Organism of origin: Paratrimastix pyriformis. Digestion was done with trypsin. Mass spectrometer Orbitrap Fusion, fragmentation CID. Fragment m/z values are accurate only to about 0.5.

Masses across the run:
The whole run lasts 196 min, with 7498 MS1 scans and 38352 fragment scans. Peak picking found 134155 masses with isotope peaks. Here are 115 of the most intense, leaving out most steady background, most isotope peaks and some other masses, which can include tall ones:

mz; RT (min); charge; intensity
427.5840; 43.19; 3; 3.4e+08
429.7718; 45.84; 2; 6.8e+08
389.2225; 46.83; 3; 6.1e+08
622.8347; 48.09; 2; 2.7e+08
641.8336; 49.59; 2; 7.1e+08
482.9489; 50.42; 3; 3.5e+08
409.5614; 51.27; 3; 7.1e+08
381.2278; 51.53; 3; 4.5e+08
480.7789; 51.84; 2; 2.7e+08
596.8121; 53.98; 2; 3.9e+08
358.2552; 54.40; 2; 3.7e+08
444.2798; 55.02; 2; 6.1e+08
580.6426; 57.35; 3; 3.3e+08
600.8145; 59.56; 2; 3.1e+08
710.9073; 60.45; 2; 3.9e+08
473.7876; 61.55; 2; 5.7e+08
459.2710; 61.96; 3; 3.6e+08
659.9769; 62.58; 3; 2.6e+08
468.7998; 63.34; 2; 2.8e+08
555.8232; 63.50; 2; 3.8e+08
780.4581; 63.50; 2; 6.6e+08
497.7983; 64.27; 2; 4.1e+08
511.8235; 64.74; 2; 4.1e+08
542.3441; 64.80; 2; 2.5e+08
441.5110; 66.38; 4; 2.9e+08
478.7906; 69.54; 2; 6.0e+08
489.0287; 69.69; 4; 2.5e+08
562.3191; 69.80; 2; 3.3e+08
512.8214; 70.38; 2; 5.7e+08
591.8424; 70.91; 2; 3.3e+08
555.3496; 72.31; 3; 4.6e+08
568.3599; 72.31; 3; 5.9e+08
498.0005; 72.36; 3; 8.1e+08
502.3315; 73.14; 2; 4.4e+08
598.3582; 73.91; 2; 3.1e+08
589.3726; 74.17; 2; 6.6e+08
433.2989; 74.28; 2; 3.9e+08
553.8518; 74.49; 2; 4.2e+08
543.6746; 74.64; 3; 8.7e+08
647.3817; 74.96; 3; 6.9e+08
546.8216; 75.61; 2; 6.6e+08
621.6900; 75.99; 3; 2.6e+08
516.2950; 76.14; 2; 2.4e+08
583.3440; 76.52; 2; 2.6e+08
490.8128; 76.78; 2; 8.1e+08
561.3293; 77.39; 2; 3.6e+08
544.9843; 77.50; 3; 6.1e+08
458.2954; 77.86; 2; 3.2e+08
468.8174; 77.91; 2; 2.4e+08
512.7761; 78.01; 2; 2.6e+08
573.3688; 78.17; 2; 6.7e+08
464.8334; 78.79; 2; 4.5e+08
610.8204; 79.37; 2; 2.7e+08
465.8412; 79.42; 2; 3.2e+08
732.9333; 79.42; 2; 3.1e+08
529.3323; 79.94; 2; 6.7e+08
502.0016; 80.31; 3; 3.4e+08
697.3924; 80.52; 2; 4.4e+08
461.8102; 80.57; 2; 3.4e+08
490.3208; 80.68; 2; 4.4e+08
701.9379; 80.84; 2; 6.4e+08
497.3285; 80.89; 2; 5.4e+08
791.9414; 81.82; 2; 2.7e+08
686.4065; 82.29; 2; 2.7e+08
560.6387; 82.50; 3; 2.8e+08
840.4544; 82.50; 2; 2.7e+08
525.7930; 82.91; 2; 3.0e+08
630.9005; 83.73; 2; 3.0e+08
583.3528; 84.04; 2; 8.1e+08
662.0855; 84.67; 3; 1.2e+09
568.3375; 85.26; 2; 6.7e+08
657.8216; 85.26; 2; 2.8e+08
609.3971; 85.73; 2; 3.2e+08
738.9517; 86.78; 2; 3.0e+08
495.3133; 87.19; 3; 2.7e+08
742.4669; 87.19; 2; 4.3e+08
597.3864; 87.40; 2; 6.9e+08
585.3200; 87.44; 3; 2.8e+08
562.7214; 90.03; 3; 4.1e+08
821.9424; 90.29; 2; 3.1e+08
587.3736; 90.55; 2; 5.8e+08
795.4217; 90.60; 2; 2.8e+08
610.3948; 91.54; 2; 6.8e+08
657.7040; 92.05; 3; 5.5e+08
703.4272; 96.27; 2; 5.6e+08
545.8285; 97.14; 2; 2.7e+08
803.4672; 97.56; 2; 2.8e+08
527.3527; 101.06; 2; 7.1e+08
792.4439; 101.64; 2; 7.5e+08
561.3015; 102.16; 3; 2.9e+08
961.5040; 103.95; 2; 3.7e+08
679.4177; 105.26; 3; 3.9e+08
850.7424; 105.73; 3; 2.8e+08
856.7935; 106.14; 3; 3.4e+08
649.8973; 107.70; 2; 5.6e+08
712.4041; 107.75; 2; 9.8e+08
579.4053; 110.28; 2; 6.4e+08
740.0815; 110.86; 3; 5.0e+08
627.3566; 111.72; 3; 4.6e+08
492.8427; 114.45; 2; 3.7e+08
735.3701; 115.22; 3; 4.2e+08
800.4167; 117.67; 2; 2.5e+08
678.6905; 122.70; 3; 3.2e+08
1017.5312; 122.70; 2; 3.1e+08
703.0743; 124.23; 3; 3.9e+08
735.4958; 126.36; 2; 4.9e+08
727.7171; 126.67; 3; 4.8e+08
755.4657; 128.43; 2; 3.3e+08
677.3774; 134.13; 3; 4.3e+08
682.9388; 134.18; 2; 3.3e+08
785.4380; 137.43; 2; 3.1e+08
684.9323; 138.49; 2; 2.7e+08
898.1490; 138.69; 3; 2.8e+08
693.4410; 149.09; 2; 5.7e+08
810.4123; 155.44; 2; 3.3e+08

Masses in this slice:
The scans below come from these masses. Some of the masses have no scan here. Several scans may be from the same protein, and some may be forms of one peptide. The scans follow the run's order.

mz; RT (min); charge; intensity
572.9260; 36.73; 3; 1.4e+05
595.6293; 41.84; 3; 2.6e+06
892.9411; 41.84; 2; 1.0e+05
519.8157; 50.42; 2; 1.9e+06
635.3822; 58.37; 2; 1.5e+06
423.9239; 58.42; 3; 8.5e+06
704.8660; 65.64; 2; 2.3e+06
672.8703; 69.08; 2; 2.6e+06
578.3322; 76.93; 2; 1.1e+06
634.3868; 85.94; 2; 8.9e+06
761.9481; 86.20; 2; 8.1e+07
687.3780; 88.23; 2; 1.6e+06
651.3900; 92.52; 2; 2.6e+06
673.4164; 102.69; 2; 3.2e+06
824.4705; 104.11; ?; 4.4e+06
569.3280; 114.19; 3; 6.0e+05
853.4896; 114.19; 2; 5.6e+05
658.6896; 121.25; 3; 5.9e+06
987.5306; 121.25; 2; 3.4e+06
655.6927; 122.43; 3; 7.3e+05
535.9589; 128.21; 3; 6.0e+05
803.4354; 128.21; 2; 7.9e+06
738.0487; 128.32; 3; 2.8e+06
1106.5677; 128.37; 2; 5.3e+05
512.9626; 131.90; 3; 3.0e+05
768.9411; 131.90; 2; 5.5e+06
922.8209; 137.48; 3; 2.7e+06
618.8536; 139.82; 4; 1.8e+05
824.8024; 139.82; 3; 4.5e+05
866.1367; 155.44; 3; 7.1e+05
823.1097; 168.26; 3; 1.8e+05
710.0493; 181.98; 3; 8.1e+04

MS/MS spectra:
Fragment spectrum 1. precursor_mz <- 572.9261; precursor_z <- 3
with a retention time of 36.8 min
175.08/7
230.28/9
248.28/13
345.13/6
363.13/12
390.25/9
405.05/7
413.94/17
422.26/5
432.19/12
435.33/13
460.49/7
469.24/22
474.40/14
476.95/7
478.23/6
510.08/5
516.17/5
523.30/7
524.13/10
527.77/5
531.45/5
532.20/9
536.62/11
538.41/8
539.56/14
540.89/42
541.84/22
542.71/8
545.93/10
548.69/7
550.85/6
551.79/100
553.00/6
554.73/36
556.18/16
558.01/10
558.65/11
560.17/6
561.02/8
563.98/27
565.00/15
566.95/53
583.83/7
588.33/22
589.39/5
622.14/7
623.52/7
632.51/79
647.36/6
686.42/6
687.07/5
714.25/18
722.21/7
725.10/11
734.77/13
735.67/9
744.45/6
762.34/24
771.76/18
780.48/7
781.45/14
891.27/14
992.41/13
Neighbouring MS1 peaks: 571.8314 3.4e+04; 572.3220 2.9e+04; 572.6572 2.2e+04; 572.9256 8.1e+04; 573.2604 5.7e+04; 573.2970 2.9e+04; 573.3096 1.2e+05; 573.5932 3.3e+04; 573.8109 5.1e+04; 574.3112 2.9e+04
Interpretation: (tmt)-C(cam)PC(cam)DETHNEAVR (99%)
Marked peaks: 175.08 (y1), 345.13 (y3), 363.13 (y6 2+), 390.25 (b1), 413.94 (y7 2+), 469.24 (b2-H2O or y8-H2O 2+), 474.40 (y4), 478.23 (y8 2+), 566.95 (precursor-H2O 3+), 588.33 (y5), 589.39 (y5 M+1), 647.36 (b3), 762.34 (b4), 771.76 (b11 2+), 891.27 (b5), 992.41 (b6)

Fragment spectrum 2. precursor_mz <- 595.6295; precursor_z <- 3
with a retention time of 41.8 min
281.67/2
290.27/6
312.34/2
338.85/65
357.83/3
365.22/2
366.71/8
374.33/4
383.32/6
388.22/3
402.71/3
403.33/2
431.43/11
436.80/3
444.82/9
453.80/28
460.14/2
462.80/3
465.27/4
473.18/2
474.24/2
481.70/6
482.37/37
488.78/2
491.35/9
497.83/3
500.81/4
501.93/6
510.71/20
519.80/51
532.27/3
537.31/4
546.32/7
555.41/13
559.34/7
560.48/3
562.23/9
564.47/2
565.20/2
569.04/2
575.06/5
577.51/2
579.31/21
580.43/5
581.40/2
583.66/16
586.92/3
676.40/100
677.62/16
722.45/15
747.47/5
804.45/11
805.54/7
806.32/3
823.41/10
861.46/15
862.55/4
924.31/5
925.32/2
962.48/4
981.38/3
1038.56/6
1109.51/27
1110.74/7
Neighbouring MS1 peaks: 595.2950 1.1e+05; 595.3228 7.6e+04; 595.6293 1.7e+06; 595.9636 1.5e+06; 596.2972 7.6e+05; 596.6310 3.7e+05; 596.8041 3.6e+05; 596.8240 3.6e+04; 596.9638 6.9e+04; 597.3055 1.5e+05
Interpretation: (tmt)-TC(cam)AC(cam)TTGGAPPVAHR (99%)
Marked peaks: 290.27 (y5 2+), 338.85 (y6 2+), 374.33 (y7 2+), 383.32 (y3), 402.71 (y8 2+), 431.43 (y9 2+), 465.27 (y4-NH3), 482.37 (y4), 491.35 (b2 or b7 2+), 510.71 (b8-H2O 2+), 519.80 (b8 2+), 532.27 (y11 2+), 546.32 (b9-H2O 2+), 555.41 (b9 2+), 562.23 (b3), 579.31 (y5), 580.43 (y5 M+1), 676.40 (y6), 722.45 (b4), 747.47 (y7), 804.45 (y8), 805.54 (y8 M+1), 823.41 (b5), 861.46 (y9), 862.55 (y9 M+1), 924.31 (b6), 925.32 (b6 M+1), 962.48 (y10), 981.38 (b7), 1038.56 (b8), 1109.51 (b9)

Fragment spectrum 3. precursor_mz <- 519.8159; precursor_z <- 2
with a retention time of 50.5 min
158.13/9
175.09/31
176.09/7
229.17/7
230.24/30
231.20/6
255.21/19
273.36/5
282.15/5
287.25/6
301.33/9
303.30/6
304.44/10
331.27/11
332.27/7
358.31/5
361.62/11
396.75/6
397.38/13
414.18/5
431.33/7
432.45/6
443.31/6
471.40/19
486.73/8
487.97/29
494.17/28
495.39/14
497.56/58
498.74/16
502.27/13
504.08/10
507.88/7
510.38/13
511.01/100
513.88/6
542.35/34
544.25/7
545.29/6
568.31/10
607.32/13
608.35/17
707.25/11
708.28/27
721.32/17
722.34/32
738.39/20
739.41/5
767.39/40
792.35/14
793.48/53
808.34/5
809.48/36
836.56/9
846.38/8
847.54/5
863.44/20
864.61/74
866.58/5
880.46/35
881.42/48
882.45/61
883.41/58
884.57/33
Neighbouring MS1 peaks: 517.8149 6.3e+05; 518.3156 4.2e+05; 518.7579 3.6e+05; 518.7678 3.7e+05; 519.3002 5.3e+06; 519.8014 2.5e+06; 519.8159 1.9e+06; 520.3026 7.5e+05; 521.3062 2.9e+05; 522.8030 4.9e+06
Interpretation: (tmt)-AGLAPQPR (75%)
Marked peaks: 158.13 (y1-NH3), 175.09 (y1), 255.21 (y2-NH3), 273.36 (a1), 301.33 (b1), 358.31 (b2), 443.31 (a3), 471.40 (b3), 497.56 (y4), 498.74 (y4 M+1), 511.01 (precursor-H2O 2+), 542.35 (b4), 568.31 (y5), 721.32 (y7-NH3), 738.39 (y7), 739.41 (y7 M+1), 767.39 (b6), 836.56 (a7), 846.38 (b7-H2O), 864.61 (b7)

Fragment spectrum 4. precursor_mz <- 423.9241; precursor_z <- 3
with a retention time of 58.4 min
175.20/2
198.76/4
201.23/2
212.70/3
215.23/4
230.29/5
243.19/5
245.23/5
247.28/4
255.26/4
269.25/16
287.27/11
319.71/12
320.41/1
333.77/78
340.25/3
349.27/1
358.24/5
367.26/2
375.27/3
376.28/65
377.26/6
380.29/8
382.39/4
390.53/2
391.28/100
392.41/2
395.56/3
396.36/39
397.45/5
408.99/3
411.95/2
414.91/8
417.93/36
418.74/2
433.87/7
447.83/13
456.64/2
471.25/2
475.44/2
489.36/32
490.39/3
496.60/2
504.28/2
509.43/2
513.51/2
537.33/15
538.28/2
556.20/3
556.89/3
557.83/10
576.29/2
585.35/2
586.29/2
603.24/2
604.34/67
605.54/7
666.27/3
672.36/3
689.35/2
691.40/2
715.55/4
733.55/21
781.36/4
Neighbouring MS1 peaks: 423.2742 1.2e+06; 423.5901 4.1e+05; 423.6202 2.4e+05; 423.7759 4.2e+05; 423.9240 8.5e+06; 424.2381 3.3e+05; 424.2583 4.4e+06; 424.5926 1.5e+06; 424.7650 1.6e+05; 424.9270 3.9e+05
Interpretation: (tmt)-GHIEDLK(tmt) (99%)
Marked peaks: 269.25 (b3 2+), 287.27 (b1), 333.77 (b4 2+), 367.26 (y4 2+), 376.28 (y1), 377.26 (y1 M+1), 391.28 (b5 2+), 396.36 (a2), 417.93 (precursor-H2O 3+), 447.83 (b6 2+), 489.36 (y2), 490.39 (y2 M+1), 537.33 (b3), 538.28 (b3 M+1), 604.34 (y3), 605.54 (y3 M+1), 733.55 (y4), 781.36 (b5)

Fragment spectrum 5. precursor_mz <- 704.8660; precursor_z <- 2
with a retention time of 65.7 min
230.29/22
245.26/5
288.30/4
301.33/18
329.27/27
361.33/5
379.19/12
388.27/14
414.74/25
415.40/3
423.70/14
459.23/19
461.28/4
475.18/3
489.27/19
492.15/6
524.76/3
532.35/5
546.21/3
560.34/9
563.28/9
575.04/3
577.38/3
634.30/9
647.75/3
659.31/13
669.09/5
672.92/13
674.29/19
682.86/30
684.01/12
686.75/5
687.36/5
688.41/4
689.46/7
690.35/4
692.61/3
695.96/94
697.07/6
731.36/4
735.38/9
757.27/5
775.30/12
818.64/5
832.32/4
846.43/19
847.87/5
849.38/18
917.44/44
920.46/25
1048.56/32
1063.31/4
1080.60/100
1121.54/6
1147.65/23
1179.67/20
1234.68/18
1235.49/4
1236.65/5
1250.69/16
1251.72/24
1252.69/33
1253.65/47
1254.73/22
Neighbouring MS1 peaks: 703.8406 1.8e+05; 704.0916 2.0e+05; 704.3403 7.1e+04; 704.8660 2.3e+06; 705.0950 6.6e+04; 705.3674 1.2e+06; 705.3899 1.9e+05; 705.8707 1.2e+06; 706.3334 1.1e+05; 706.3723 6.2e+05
Interpretation: (tmt)-VC(cam)ANTAAMVSR (99%)
Marked peaks: 301.33 (a1), 329.27 (b1), 361.33 (y3), 461.28 (a2), 475.18 (y4-NH3), 489.27 (b2), 492.15 (y4), 532.35 (a3), 546.21 (y5-NH3), 560.34 (b3), 563.28 (y5), 634.30 (y6), 674.29 (b4), 695.96 (precursor-H2O 2+), 735.38 (y7), 775.30 (b5), 832.32 (y8-NH3), 846.43 (b6), 849.38 (y8), 917.44 (b7), 920.46 (y9), 1048.56 (b8), 1080.60 (y10), 1147.65 (b9), 1234.68 (b10), 1235.49 (b10 M+1)

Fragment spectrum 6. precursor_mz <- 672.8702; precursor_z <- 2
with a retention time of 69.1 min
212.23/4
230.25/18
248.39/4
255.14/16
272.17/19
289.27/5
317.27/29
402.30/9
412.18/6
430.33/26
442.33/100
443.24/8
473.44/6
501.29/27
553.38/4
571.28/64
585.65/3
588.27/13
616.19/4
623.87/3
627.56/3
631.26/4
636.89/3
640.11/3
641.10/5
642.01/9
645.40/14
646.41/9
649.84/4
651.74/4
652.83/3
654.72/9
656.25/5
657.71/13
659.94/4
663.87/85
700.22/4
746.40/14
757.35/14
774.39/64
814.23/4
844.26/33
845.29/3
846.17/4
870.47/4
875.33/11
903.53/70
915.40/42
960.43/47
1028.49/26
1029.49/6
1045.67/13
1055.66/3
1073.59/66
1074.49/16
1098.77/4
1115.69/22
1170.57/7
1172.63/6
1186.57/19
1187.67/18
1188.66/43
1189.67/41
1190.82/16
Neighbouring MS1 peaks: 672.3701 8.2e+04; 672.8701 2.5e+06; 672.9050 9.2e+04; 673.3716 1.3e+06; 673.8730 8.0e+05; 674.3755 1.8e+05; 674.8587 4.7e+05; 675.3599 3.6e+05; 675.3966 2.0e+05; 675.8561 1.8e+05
Interpretation: (tmt)-SLASGEEGIPR (99%)
Marked peaks: 255.14 (y2-NH3), 272.17 (y2), 289.27 (a1), 317.27 (b1), 402.30 (a2), 412.18 (b2-H2O), 430.33 (b2), 442.33 (y4), 443.24 (y4 M+1), 473.44 (a3), 501.29 (b3), 553.38 (y5-H2O), 571.28 (y5), 588.27 (b4), 645.40 (b5), 663.87 (precursor-H2O 2+), 700.22 (y6), 746.40 (a6), 757.35 (y7), 774.39 (b6), 844.26 (y8), 845.29 (y8 M+1), 903.53 (b7), 915.40 (y9), 960.43 (b8), 1028.49 (y10), 1029.49 (y10 M+1), 1055.66 (b9-H2O), 1073.59 (b9), 1074.49 (b9 M+1), 1170.57 (b10)

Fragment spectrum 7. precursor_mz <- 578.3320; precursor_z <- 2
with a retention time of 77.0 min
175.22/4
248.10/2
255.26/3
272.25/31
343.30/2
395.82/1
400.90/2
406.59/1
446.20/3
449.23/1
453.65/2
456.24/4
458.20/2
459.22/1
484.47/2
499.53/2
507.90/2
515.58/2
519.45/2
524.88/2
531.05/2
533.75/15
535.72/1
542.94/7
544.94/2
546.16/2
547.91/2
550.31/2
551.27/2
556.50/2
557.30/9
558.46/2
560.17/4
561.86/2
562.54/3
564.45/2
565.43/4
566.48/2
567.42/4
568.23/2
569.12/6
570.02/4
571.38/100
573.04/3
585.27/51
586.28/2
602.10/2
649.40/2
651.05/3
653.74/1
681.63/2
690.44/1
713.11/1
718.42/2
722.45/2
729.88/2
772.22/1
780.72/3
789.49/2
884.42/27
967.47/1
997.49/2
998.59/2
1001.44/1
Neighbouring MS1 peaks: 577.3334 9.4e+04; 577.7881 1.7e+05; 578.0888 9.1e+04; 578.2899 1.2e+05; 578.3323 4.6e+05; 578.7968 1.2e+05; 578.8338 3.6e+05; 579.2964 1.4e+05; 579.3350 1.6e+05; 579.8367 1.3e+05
Interpretation: (tmt)-LLDPSEPR (85%)
Marked peaks: 175.22 (y1), 255.26 (y2-NH3), 272.25 (y2), 456.24 (b2), 567.42 (y5-H2O), 571.38 (b3), 585.27 (y5), 586.28 (y5 M+1), 884.42 (b6)

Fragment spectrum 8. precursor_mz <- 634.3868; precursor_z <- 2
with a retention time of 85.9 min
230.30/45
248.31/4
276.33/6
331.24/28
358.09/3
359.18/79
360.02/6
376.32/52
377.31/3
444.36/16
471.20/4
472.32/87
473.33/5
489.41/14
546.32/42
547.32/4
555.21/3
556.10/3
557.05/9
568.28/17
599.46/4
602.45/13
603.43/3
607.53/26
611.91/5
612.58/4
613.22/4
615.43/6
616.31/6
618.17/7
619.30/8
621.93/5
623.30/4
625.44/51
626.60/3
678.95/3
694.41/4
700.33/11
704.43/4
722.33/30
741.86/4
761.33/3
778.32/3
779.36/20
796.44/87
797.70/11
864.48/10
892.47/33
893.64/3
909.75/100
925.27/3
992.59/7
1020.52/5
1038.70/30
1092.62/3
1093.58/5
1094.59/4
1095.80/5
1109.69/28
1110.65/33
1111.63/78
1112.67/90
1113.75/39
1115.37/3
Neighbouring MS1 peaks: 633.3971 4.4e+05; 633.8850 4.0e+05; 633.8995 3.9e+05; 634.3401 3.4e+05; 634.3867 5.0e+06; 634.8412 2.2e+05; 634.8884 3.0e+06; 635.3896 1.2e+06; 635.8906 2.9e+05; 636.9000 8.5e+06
Interpretation: (tmt)-ELYSGLK(tmt) (70%)
Marked peaks: 331.24 (a1), 359.18 (b1), 360.02 (b1 M+1), 376.32 (y1), 377.31 (y1 M+1), 444.36 (a2), 472.32 (b2), 473.33 (b2 M+1), 489.41 (y2), 546.32 (y3), 547.32 (y3 M+1), 615.43 (y4-H2O), 616.31 (y4-NH3), 625.44 (precursor-H2O 2+), 694.41 (a4), 704.43 (b4-H2O), 722.33 (b4), 761.33 (b5-H2O), 779.36 (b5), 796.44 (y5), 864.48 (a6), 892.47 (b6), 893.64 (b6 M+1)

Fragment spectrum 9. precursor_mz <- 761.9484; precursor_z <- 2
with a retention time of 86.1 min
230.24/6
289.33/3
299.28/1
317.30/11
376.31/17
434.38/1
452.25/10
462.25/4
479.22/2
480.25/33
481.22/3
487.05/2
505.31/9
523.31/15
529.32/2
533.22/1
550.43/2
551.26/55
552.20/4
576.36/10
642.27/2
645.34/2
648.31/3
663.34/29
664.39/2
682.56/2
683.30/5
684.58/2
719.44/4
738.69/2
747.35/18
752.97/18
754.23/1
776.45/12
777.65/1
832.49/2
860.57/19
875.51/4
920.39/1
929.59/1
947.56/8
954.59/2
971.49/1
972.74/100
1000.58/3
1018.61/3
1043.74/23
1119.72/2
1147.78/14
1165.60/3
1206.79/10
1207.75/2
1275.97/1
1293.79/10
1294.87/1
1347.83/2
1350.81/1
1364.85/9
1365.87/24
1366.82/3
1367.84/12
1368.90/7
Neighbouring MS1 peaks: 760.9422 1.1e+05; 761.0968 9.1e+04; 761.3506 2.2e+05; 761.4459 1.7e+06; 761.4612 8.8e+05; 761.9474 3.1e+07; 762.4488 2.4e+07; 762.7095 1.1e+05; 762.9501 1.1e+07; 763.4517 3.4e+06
Interpretation: no peptide assigned

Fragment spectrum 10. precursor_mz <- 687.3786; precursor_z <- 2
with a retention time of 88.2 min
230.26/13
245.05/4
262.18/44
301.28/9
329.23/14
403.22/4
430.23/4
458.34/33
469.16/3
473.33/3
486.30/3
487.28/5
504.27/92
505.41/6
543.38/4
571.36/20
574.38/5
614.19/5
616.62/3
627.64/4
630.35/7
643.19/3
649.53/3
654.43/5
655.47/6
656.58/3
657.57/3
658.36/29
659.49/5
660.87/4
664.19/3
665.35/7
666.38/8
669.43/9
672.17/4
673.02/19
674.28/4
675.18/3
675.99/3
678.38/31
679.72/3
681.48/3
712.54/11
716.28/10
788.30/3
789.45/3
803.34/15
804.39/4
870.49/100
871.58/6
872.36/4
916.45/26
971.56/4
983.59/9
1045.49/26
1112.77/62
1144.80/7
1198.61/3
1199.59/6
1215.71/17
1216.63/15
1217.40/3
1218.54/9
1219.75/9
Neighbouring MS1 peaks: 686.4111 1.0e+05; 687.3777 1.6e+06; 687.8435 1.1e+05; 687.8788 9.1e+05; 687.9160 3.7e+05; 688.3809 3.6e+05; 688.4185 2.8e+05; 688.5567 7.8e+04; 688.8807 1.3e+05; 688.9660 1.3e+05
Interpretation: (tmt)-VEISPDLESR (99%)
Marked peaks: 245.05 (y2-NH3), 262.18 (y2), 301.28 (a1), 329.23 (b1), 430.23 (a2), 458.34 (b2), 486.30 (y4-H2O), 487.28 (y4-NH3), 504.27 (y4), 505.41 (y4 M+1), 543.38 (a3), 571.36 (b3), 630.35 (a4), 658.36 (b4), 659.49 (b4 M+1), 678.38 (precursor-H2O 2+), 716.28 (y6), 803.34 (y7), 804.39 (y7 M+1), 870.49 (b6), 871.58 (b6 M+1), 916.45 (y8), 983.59 (b7), 1045.49 (y9), 1112.77 (b8), 1199.59 (b9)

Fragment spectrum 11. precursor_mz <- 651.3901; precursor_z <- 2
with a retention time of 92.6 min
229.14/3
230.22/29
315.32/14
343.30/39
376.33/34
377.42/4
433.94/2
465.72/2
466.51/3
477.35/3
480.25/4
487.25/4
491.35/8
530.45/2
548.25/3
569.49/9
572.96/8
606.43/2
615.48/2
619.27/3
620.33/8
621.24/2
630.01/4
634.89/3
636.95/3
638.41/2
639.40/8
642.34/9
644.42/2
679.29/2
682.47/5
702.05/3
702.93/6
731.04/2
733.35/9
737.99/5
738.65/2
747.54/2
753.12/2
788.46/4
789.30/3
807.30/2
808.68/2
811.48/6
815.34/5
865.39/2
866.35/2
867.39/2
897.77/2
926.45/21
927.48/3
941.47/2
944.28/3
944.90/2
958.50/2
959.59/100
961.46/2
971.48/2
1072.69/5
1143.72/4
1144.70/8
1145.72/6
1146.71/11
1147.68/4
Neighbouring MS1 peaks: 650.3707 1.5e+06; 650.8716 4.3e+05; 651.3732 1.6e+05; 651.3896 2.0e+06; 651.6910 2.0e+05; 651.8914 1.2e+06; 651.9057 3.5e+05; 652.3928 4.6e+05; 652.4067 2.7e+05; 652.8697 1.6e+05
Interpretation: (tmt)-LPEIEDK(tmt) (98%)
Marked peaks: 315.32 (a1), 343.30 (b1), 376.33 (y1), 377.42 (y1 M+1), 480.25 (y6 2+), 491.35 (y2), 569.49 (b3), 620.33 (y3), 621.24 (y3 M+1), 642.34 (precursor-H2O 2+), 682.47 (b4), 733.35 (y4), 811.48 (b5), 926.45 (b6), 927.48 (b6 M+1), 959.59 (y6)

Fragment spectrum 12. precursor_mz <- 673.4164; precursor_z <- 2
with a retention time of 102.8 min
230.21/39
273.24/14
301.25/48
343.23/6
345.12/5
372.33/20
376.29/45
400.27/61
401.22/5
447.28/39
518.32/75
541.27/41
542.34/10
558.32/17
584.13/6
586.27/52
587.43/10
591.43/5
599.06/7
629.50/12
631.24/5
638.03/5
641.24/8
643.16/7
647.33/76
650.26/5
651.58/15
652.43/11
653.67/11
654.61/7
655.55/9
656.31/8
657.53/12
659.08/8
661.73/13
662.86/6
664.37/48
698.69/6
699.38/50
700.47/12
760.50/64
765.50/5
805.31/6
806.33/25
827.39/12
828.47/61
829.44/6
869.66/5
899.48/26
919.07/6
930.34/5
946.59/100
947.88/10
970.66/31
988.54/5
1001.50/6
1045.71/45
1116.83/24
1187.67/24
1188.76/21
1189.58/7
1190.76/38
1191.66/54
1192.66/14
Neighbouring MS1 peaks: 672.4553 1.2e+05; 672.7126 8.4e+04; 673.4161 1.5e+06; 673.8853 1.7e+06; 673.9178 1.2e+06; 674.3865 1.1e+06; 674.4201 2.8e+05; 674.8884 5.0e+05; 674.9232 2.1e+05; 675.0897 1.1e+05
Interpretation: (tmt)-AVWLEAAK(tmt) (99%)
Marked peaks: 273.24 (a1), 301.25 (b1), 372.33 (a2), 376.29 (y1), 400.27 (b2), 401.22 (b2 M+1), 447.28 (y2), 518.32 (y3), 558.32 (a3), 586.27 (b3), 587.43 (b3 M+1), 647.33 (y4), 664.37 (precursor-H2O 2+), 699.38 (b4), 700.47 (b4 M+1), 760.50 (y5), 828.47 (b5), 829.44 (b5 M+1), 899.48 (b6), 946.59 (y6), 970.66 (b7), 1045.71 (y7)

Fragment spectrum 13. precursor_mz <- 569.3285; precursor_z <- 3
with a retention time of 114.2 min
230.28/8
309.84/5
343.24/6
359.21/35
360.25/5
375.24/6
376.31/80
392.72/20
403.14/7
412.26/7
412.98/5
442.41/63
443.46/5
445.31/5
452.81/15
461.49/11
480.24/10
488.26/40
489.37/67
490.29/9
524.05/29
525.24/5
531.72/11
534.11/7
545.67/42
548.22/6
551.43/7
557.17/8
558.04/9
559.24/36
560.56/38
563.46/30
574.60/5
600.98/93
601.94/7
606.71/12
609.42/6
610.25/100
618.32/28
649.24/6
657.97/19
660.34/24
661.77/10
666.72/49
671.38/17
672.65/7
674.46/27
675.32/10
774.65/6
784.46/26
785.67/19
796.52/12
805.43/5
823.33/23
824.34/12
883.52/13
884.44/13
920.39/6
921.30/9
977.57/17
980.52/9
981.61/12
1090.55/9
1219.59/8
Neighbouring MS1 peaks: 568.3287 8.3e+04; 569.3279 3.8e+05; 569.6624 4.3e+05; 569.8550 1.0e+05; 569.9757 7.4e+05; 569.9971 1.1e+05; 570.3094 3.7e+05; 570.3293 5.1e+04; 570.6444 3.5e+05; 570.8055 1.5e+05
Interpretation: (tmt)-VGLTAIVYTAEPSR (99%)
Marked peaks: 359.21 (y3), 360.25 (y3 M+1), 392.72 (b6 2+), 403.14 (y7-H2O 2+), 412.26 (y7 2+), 442.41 (b7 2+), 452.81 (y8-H2O 2+), 488.26 (y4), 524.05 (b8 2+), 559.24 (y5), 563.46 (precursor-H2O 3+), 574.60 (b9 2+), 600.98 (b10-H2O 2+), 610.25 (b10 2+), 660.34 (y6), 671.38 (b5), 674.46 (b11 2+), 784.46 (b6), 805.43 (y7-H2O), 823.33 (y7), 824.34 (y7 M+1), 883.52 (b7)

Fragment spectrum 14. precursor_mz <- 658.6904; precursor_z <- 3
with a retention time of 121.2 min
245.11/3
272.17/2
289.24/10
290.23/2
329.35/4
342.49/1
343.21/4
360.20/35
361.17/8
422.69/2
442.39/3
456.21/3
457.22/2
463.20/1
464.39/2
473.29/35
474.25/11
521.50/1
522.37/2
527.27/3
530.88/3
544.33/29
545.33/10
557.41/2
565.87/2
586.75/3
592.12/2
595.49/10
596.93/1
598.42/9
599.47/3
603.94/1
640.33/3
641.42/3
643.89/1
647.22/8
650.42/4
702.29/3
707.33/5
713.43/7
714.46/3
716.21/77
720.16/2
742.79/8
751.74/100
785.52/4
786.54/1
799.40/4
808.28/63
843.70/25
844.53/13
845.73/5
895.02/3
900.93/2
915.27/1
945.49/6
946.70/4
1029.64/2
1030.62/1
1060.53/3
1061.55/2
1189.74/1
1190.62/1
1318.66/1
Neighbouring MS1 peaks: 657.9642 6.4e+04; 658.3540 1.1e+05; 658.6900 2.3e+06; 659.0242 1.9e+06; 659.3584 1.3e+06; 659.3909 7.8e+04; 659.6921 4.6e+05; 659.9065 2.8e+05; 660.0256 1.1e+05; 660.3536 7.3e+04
Interpretation: (tmt)-VIGVDMTDEQLAIANR (99%)
Marked peaks: 272.17 (y2-NH3), 289.24 (y2), 343.21 (y3-NH3), 360.20 (y3), 361.17 (y3 M+1), 442.39 (b2), 456.21 (y4-NH3), 473.29 (y4), 474.25 (y4 M+1), 527.27 (y5-NH3), 530.88 (b8 2+), 544.33 (y5), 545.33 (y5 M+1), 595.49 (b9 2+), 598.42 (b4), 599.47 (b4 M+1), 640.33 (y6-NH3), 650.42 (b10-H2O 2+), 713.43 (b5), 714.46 (b5 M+1), 716.21 (b11 2+), 751.74 (b12 2+), 785.52 (y7), 786.54 (y7 M+1), 808.28 (b13 2+), 843.70 (b14 2+), 945.49 (b7), 1029.64 (y9), 1030.62 (y9 M+1), 1060.53 (b8), 1061.55 (b8 M+1)

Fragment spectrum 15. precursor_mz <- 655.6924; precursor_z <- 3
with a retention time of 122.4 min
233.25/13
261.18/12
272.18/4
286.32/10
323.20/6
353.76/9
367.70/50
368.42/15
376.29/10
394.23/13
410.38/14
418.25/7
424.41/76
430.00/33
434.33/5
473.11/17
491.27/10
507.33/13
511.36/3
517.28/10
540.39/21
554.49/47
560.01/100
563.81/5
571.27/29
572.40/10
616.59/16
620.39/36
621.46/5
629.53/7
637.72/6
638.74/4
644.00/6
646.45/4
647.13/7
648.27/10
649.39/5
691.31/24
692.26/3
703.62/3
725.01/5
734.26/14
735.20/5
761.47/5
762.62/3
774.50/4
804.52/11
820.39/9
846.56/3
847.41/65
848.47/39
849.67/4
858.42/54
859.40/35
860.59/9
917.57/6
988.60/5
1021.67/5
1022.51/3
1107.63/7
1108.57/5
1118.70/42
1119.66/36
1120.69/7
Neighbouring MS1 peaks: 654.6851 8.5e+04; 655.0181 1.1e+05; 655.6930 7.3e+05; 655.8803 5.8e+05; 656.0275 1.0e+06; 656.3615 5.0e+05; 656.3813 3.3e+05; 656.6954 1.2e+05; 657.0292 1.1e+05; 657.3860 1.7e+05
Interpretation: (tmt)-FGHYLPYPLMVATAR (99%)
Marked peaks: 286.32 (b3 2+), 367.70 (b4 2+), 418.25 (y4), 424.41 (b5 2+), 430.00 (y8 2+), 434.33 (b2), 517.28 (y5), 554.49 (b7 2+), 560.01 (y10 2+), 571.27 (b3), 572.40 (b3 M+1), 616.59 (y11 2+), 648.27 (y6), 649.39 (y6 M+1), 725.01 (b10 2+), 734.26 (b4), 735.20 (b4 M+1), 761.47 (y7), 762.62 (y7 M+1), 774.50 (b11 2+), 847.41 (b5), 848.47 (b5 M+1), 858.42 (y8), 859.40 (y8 M+1), 1107.63 (b7), 1108.57 (b7 M+1), 1118.70 (y10), 1119.66 (y10 M+1)

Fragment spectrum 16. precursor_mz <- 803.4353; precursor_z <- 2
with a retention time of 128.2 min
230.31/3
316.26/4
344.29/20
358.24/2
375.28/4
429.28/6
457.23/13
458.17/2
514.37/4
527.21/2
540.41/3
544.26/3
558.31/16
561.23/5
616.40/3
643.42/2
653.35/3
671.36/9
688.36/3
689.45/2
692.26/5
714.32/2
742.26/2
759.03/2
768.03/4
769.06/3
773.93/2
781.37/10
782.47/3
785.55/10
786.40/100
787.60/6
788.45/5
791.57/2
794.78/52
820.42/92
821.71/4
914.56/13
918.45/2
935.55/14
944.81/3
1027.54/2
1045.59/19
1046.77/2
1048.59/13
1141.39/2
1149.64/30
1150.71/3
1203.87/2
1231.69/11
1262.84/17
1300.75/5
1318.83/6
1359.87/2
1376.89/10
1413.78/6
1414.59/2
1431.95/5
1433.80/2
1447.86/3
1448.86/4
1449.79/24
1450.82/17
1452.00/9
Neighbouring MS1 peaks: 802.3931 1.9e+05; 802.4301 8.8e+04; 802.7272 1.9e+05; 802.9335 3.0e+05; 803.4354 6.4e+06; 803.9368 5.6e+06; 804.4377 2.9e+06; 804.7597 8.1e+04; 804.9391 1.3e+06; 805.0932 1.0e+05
Interpretation: (tmt)-NLTLDQMWSIR (99%)
Marked peaks: 316.26 (a1), 344.29 (b1), 358.24 (y3-NH3), 375.28 (y3), 429.28 (a2), 457.23 (b2), 458.17 (b2 M+1), 540.41 (b3-H2O), 544.26 (y4-NH3), 558.31 (b3), 561.23 (y4), 643.42 (a4), 653.35 (b4-H2O), 671.36 (b4), 692.26 (y5), 786.40 (b5), 787.60 (b5 M+1), 794.78 (precursor-H2O 2+), 820.42 (y6), 914.56 (b6), 935.55 (y7), 1027.54 (b7-H2O), 1045.59 (b7), 1046.77 (b7 M+1), 1048.59 (y8), 1149.64 (y9), 1150.71 (y9 M+1), 1231.69 (b8), 1262.84 (y10), 1300.75 (b9-H2O), 1318.83 (b9), 1413.78 (b10-H2O), 1414.59 (b10-H2O M+1), 1431.95 (b10)

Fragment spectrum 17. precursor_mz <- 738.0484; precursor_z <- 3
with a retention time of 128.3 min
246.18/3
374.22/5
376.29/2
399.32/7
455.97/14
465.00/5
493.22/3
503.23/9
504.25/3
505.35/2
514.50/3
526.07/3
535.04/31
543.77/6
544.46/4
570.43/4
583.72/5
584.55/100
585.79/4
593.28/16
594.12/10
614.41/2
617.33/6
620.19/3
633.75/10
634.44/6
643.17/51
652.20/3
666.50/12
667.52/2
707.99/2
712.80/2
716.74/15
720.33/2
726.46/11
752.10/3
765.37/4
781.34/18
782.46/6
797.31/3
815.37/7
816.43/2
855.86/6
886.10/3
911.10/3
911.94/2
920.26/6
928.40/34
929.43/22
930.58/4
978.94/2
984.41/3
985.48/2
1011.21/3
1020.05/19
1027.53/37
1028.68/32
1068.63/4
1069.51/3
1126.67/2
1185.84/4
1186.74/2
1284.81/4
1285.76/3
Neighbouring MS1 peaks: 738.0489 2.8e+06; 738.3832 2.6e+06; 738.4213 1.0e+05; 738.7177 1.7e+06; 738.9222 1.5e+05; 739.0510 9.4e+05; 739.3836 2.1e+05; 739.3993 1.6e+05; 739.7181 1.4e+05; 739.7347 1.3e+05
Interpretation: (tmt)-IC(cam)NPTLGTVVFDYEQAR (99%)
Marked peaks: 246.18 (y2), 374.22 (y3), 503.23 (y4 or b2), 535.04 (b8-H2O 2+), 543.77 (b8 2+), 584.55 (b9-H2O 2+), 593.28 (b9 2+), 614.41 (y10 2+), 617.33 (b3), 633.75 (y11-H2O 2+ or b10-H2O 2+), 643.17 (b10 2+ or y11 2+), 666.50 (y5), 667.52 (y5 M+1), 716.74 (b11 2+), 781.34 (y6), 782.46 (y6 M+1), 815.37 (b5), 816.43 (b5 M+1), 928.40 (y7), 929.43 (y7 M+1), 1027.53 (y8), 1126.67 (y9)

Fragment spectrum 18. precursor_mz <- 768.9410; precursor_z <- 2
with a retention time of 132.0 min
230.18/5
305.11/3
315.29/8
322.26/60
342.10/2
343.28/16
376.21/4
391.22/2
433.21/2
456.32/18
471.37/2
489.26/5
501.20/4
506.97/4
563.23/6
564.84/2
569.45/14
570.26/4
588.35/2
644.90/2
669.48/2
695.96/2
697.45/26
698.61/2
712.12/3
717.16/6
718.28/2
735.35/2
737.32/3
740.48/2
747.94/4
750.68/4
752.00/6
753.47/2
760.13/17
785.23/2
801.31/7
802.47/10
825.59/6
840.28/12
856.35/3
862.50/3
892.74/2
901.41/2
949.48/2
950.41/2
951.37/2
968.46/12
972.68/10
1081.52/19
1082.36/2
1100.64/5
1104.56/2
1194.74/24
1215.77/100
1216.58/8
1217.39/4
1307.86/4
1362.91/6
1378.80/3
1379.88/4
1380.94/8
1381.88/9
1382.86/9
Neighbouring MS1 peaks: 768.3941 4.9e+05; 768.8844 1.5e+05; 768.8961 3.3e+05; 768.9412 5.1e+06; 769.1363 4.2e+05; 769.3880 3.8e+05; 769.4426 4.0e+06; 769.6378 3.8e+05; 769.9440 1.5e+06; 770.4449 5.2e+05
Interpretation: (tmt)-LLLQAGFQDFR (99%)
Marked peaks: 305.11 (y2-NH3), 315.29 (a1), 322.26 (y2), 343.28 (b1), 456.32 (b2), 569.45 (b3), 570.26 (b3 M+1), 669.48 (a4), 697.45 (b4), 698.61 (b4 M+1), 750.68 (b5-H2O), 760.13 (precursor-H2O 2+), 825.59 (b6), 840.28 (y7), 950.41 (y8-H2O), 951.37 (y8-NH3), 968.46 (y8), 972.68 (b7), 1081.52 (y9), 1082.36 (y9 M+1), 1100.64 (b8), 1194.74 (y10), 1215.77 (b9), 1216.58 (b9 M+1), 1362.91 (b10)

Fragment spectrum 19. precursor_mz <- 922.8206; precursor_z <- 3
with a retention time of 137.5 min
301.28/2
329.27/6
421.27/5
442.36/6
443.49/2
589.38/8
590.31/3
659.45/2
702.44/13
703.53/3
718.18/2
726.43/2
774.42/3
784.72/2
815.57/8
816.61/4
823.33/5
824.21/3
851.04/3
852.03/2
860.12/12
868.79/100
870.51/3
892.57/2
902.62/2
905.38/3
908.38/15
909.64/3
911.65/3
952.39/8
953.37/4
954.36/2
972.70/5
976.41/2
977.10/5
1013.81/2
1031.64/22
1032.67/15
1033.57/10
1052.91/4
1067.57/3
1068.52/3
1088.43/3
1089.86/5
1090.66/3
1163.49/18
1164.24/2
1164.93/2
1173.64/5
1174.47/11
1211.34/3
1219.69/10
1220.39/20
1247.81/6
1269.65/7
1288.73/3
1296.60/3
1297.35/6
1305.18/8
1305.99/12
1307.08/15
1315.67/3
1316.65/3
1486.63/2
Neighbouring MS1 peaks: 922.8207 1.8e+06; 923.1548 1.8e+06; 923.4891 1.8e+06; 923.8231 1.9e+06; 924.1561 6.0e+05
Interpretation: (tmt)-VIFLLTDGQVNNRDEC(cam)IEFVR (99%)
Marked peaks: 301.28 (a1), 329.27 (b1), 421.27 (y3), 442.36 (b2), 443.49 (b2 M+1), 589.38 (b3), 590.31 (b3 M+1), 702.44 (b4), 703.53 (b4 M+1), 726.43 (y11 2+), 815.57 (b5), 816.61 (b5 M+1), 823.33 (y6), 824.21 (y6 M+1), 860.12 (y14-NH3 2+), 868.79 (y14 2+), 908.38 (b14 2+), 952.39 (y7), 953.37 (y7 M+1), 972.70 (b15 2+), 976.41 (y16 2+), 1031.64 (b7), 1032.67 (b7 M+1), 1067.57 (y8), 1163.49 (y19 2+), 1173.64 (b18 2+), 1219.69 (y20 2+), 1296.60 (b20 2+), 1315.67 (b10)

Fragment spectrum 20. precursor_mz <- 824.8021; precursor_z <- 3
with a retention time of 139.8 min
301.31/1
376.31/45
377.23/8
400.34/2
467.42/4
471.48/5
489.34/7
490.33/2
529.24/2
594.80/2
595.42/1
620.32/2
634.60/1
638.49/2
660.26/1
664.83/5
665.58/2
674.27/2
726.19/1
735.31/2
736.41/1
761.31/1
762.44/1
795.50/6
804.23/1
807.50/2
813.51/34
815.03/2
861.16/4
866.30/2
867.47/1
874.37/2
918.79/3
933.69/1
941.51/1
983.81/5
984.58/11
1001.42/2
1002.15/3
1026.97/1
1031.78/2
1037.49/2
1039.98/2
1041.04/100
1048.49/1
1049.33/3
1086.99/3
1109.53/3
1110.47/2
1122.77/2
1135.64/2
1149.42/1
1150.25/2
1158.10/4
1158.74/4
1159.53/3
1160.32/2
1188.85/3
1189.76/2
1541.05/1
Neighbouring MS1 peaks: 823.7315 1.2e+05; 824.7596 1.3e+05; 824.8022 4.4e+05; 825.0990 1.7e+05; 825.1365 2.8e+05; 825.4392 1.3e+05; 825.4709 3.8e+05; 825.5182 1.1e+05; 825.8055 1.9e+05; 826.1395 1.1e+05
Interpretation: (tmt)-AVAPMEIVLALSDQESGK(tmt)R (99%)
Marked peaks: 467.42 (y6 2+), 1086.99 (y18 2+)

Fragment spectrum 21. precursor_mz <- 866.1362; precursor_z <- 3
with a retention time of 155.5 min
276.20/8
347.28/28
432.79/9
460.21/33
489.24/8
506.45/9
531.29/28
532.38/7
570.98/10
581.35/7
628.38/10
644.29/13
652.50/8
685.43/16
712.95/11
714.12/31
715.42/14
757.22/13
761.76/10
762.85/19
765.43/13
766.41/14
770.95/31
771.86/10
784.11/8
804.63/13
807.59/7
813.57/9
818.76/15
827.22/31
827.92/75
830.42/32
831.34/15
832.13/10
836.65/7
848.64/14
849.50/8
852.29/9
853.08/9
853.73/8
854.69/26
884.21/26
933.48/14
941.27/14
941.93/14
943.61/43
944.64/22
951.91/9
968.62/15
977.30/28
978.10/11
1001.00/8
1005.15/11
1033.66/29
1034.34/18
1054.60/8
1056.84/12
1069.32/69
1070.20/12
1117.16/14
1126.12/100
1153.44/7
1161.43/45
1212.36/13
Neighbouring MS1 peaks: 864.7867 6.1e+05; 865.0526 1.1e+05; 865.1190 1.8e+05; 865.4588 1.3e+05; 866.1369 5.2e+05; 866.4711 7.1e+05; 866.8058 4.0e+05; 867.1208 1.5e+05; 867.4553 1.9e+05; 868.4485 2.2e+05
Interpretation: (tmt)-HVDALVFEDNGNLLDALALATR (99%)
Marked peaks: 276.20 (y2), 347.28 (y3), 432.79 (b6 2+), 460.21 (y4), 506.45 (b7 2+), 531.29 (y5), 532.38 (y5 M+1), 570.98 (b8 2+), 581.35 (b3), 628.38 (b9 2+), 644.29 (y6), 685.43 (b10 2+), 714.12 (b11 2+), 715.42 (y7), 765.43 (b5), 770.95 (b12 2+), 827.92 (b13 2+), 830.42 (y8), 831.34 (y8 M+1), 884.21 (b14 2+), 941.93 (b15 2+), 943.61 (y9), 944.64 (y9 M+1), 977.30 (b16 2+), 1033.66 (b17 2+), 1069.32 (b18 2+), 1161.43 (b20 2+)

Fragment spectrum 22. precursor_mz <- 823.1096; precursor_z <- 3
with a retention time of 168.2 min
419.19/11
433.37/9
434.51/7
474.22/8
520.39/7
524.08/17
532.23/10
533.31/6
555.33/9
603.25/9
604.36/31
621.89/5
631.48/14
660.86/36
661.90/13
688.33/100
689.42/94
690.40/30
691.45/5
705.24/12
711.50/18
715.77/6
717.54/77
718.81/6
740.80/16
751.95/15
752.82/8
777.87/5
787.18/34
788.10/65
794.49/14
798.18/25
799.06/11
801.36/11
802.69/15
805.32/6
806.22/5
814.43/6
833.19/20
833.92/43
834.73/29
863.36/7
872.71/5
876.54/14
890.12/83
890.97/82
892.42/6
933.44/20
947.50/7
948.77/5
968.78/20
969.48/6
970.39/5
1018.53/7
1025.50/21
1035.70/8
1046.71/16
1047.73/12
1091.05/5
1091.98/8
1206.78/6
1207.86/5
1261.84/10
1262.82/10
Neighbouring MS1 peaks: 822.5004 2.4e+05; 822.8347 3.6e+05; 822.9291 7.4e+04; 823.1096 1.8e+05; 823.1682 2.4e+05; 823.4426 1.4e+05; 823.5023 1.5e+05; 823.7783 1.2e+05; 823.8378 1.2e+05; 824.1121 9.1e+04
Interpretation: (tmt)-LSLAYGLVC(cam)PETAFLAIDER (90%)
Marked peaks: 419.19 (y3), 532.23 (y4), 603.25 (y5), 631.48 (y11 2+), 711.50 (y12 2+), 751.95 (y13-H2O 2+), 863.36 (y7), 876.54 (b14 2+), 933.44 (b15 2+), 947.50 (b7), 968.78 (b16 2+), 1025.50 (b17 2+), 1035.70 (y9), 1046.71 (b8), 1047.73 (b8 M+1), 1206.78 (b9), 1207.86 (b9 M+1), 1261.84 (y11)

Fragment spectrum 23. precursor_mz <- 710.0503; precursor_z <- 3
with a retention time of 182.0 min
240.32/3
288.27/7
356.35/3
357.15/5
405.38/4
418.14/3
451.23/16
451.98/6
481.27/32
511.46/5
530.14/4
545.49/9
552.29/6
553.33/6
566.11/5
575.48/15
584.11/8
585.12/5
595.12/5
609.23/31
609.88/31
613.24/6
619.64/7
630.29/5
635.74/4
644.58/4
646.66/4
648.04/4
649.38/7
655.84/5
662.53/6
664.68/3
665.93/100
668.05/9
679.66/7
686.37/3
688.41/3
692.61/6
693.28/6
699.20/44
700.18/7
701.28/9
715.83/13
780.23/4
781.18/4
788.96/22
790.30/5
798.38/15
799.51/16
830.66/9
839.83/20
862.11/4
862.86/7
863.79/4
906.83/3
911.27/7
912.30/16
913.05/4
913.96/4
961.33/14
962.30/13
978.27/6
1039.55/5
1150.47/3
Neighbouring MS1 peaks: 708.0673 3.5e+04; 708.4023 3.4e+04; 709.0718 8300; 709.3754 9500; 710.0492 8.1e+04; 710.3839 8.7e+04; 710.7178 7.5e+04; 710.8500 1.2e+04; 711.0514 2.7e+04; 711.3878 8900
Interpretation: (tmt)-DVMTDAVQQLVFTYLR (99%)
Marked peaks: 451.23 (y3), 481.27 (b7 2+), 545.49 (b8 2+), 552.29 (y4), 575.48 (y9-H2O 2+ or b3), 609.23 (b9 2+), 665.93 (b10 2+), 699.20 (y5), 700.18 (y5 M+1), 715.83 (b11 2+), 788.96 (b12 2+), 798.38 (y6), 830.66 (b13-H2O 2+), 839.83 (b13 2+), 912.30 (b14-H2O 2+ or b14-NH3 2+), 961.33 (b7), 1039.55 (y8)

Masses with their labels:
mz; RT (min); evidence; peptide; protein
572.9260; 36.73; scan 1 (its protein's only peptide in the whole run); (tmt)-C(cam)PC(cam)DETHNEAVR; SET domain-containing protein (A0ABQ8UGU3) (rests on one peptide)
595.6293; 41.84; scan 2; (tmt)-TC(cam)AC(cam)TTGGAPPVAHR; Arsenite methyltransferase (A0ABQ8UL97)
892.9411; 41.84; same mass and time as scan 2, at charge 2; (tmt)-TC(cam)AC(cam)TTGGAPPVAHR; Arsenite methyltransferase (A0ABQ8UL97)
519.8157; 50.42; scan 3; (tmt)-AGLAPQPR (uncertain); Uncharacterized protein (A0ABQ8UQA8), if the peptide is right
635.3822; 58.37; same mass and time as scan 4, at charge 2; (tmt)-GHIEDLK(tmt); Arsenite methyltransferase (A0ABQ8UL97)
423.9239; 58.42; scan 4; (tmt)-GHIEDLK(tmt); Arsenite methyltransferase (A0ABQ8UL97)
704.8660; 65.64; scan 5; (tmt)-VC(cam)ANTAAMVSR; Arsenite methyltransferase (A0ABQ8UL97)
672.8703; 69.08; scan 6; (tmt)-SLASGEEGIPR; Uncharacterized protein (A0ABQ8UPZ4)
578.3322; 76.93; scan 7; (tmt)-LLDPSEPR; Uncharacterized protein (A0ABQ8UQA8)
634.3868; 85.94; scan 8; (tmt)-ELYSGLK(tmt) (uncertain); Uncharacterized protein (A0ABQ8UPZ4), if the peptide is right
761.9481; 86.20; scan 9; no label; -
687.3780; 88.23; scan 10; (tmt)-VEISPDLESR; Uncharacterized protein (A0ABQ8UQA8)
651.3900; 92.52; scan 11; (tmt)-LPEIEDK(tmt); Arsenite methyltransferase (A0ABQ8UL97)
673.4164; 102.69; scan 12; (tmt)-AVWLEAAK(tmt); RNA ligase (A0ABQ8UEM1)
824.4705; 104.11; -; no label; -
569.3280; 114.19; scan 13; (tmt)-VGLTAIVYTAEPSR; Uncharacterized protein (A0ABQ8UQA8)
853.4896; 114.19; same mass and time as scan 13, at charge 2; (tmt)-VGLTAIVYTAEPSR; Uncharacterized protein (A0ABQ8UQA8)
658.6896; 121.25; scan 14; (tmt)-VIGVDMTDEQLAIANR; Arsenite methyltransferase (A0ABQ8UL97)
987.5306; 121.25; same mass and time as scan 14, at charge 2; (tmt)-VIGVDMTDEQLAIANR; Arsenite methyltransferase (A0ABQ8UL97)
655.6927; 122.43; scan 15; (tmt)-FGHYLPYPLMVATAR; RNA ligase (A0ABQ8UEM1)
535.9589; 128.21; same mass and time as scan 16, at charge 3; (tmt)-NLTLDQMWSIR; Uncharacterized protein (A0ABQ8UPZ4)
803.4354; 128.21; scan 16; (tmt)-NLTLDQMWSIR; Uncharacterized protein (A0ABQ8UPZ4)
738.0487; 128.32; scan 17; (tmt)-IC(cam)NPTLGTVVFDYEQAR; RNA ligase (A0ABQ8UEM1)
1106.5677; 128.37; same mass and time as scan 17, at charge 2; (tmt)-IC(cam)NPTLGTVVFDYEQAR; RNA ligase (A0ABQ8UEM1)
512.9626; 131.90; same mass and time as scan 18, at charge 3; (tmt)-LLLQAGFQDFR; Arsenite methyltransferase (A0ABQ8UL97)
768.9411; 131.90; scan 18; (tmt)-LLLQAGFQDFR; Arsenite methyltransferase (A0ABQ8UL97)
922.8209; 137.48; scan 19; (tmt)-VIFLLTDGQVNNRDEC(cam)IEFVR; Vault protein inter-alpha-trypsin domain (A0ABQ8ULP1)
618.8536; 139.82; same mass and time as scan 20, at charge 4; (tmt)-AVAPMEIVLALSDQESGK(tmt)R; Uncharacterized protein (A0ABQ8UQA8)
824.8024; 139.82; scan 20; (tmt)-AVAPMEIVLALSDQESGK(tmt)R; Uncharacterized protein (A0ABQ8UQA8)
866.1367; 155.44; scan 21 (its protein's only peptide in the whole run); (tmt)-HVDALVFEDNGNLLDALALATR; Ribosomal RNA-processing protein 42 (A0ABQ8URE8) (rests on one peptide)
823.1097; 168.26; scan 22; (tmt)-LSLAYGLVC(cam)PETAFLAIDER; Vault protein inter-alpha-trypsin domain (A0ABQ8ULP1)
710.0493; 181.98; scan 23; (tmt)-DVMTDAVQQLVFTYLR; Uncharacterized protein (A0ABQ8UQA8)

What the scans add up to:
- Scans 2, 4, 5, 11, 14 and 18: 6 peptides of Arsenite methyltransferase (PAPYR_6075, A0ABQ8UL97). These scans cover residues 30-44, 98-113, 134-140, 223-233, 266-272 and 309-319 of its 724 residues.
- Scans 6 and 16: 2 peptides of Uncharacterized protein (PAPYR_4716, A0ABQ8UPZ4). These scans cover residues 96-106 and 175-185 of its 228 residues. Scan 8 may belong here too.
- Scans 7, 10, 13, 20 and 23: 5 peptides of Uncharacterized protein (PAPYR_4589, A0ABQ8UQA8). These scans cover residues 772-779, 1006-1015, 1296-1314, 2218-2233 and 2659-2672 of its 3415 residues. Scan 3 may belong here too.
- Scans 12, 15 and 17: 3 peptides of RNA ligase (PAPYR_6741, A0ABQ8UEM1). These scans cover residues 35-51, 235-249 and 381-388 of its 597 residues.
- Scans 19 and 22: 2 peptides of Vault protein inter-alpha-trypsin domain (PAPYR_5583, A0ABQ8ULP1). These scans cover residues 372-392 and 512-531 of its 975 residues.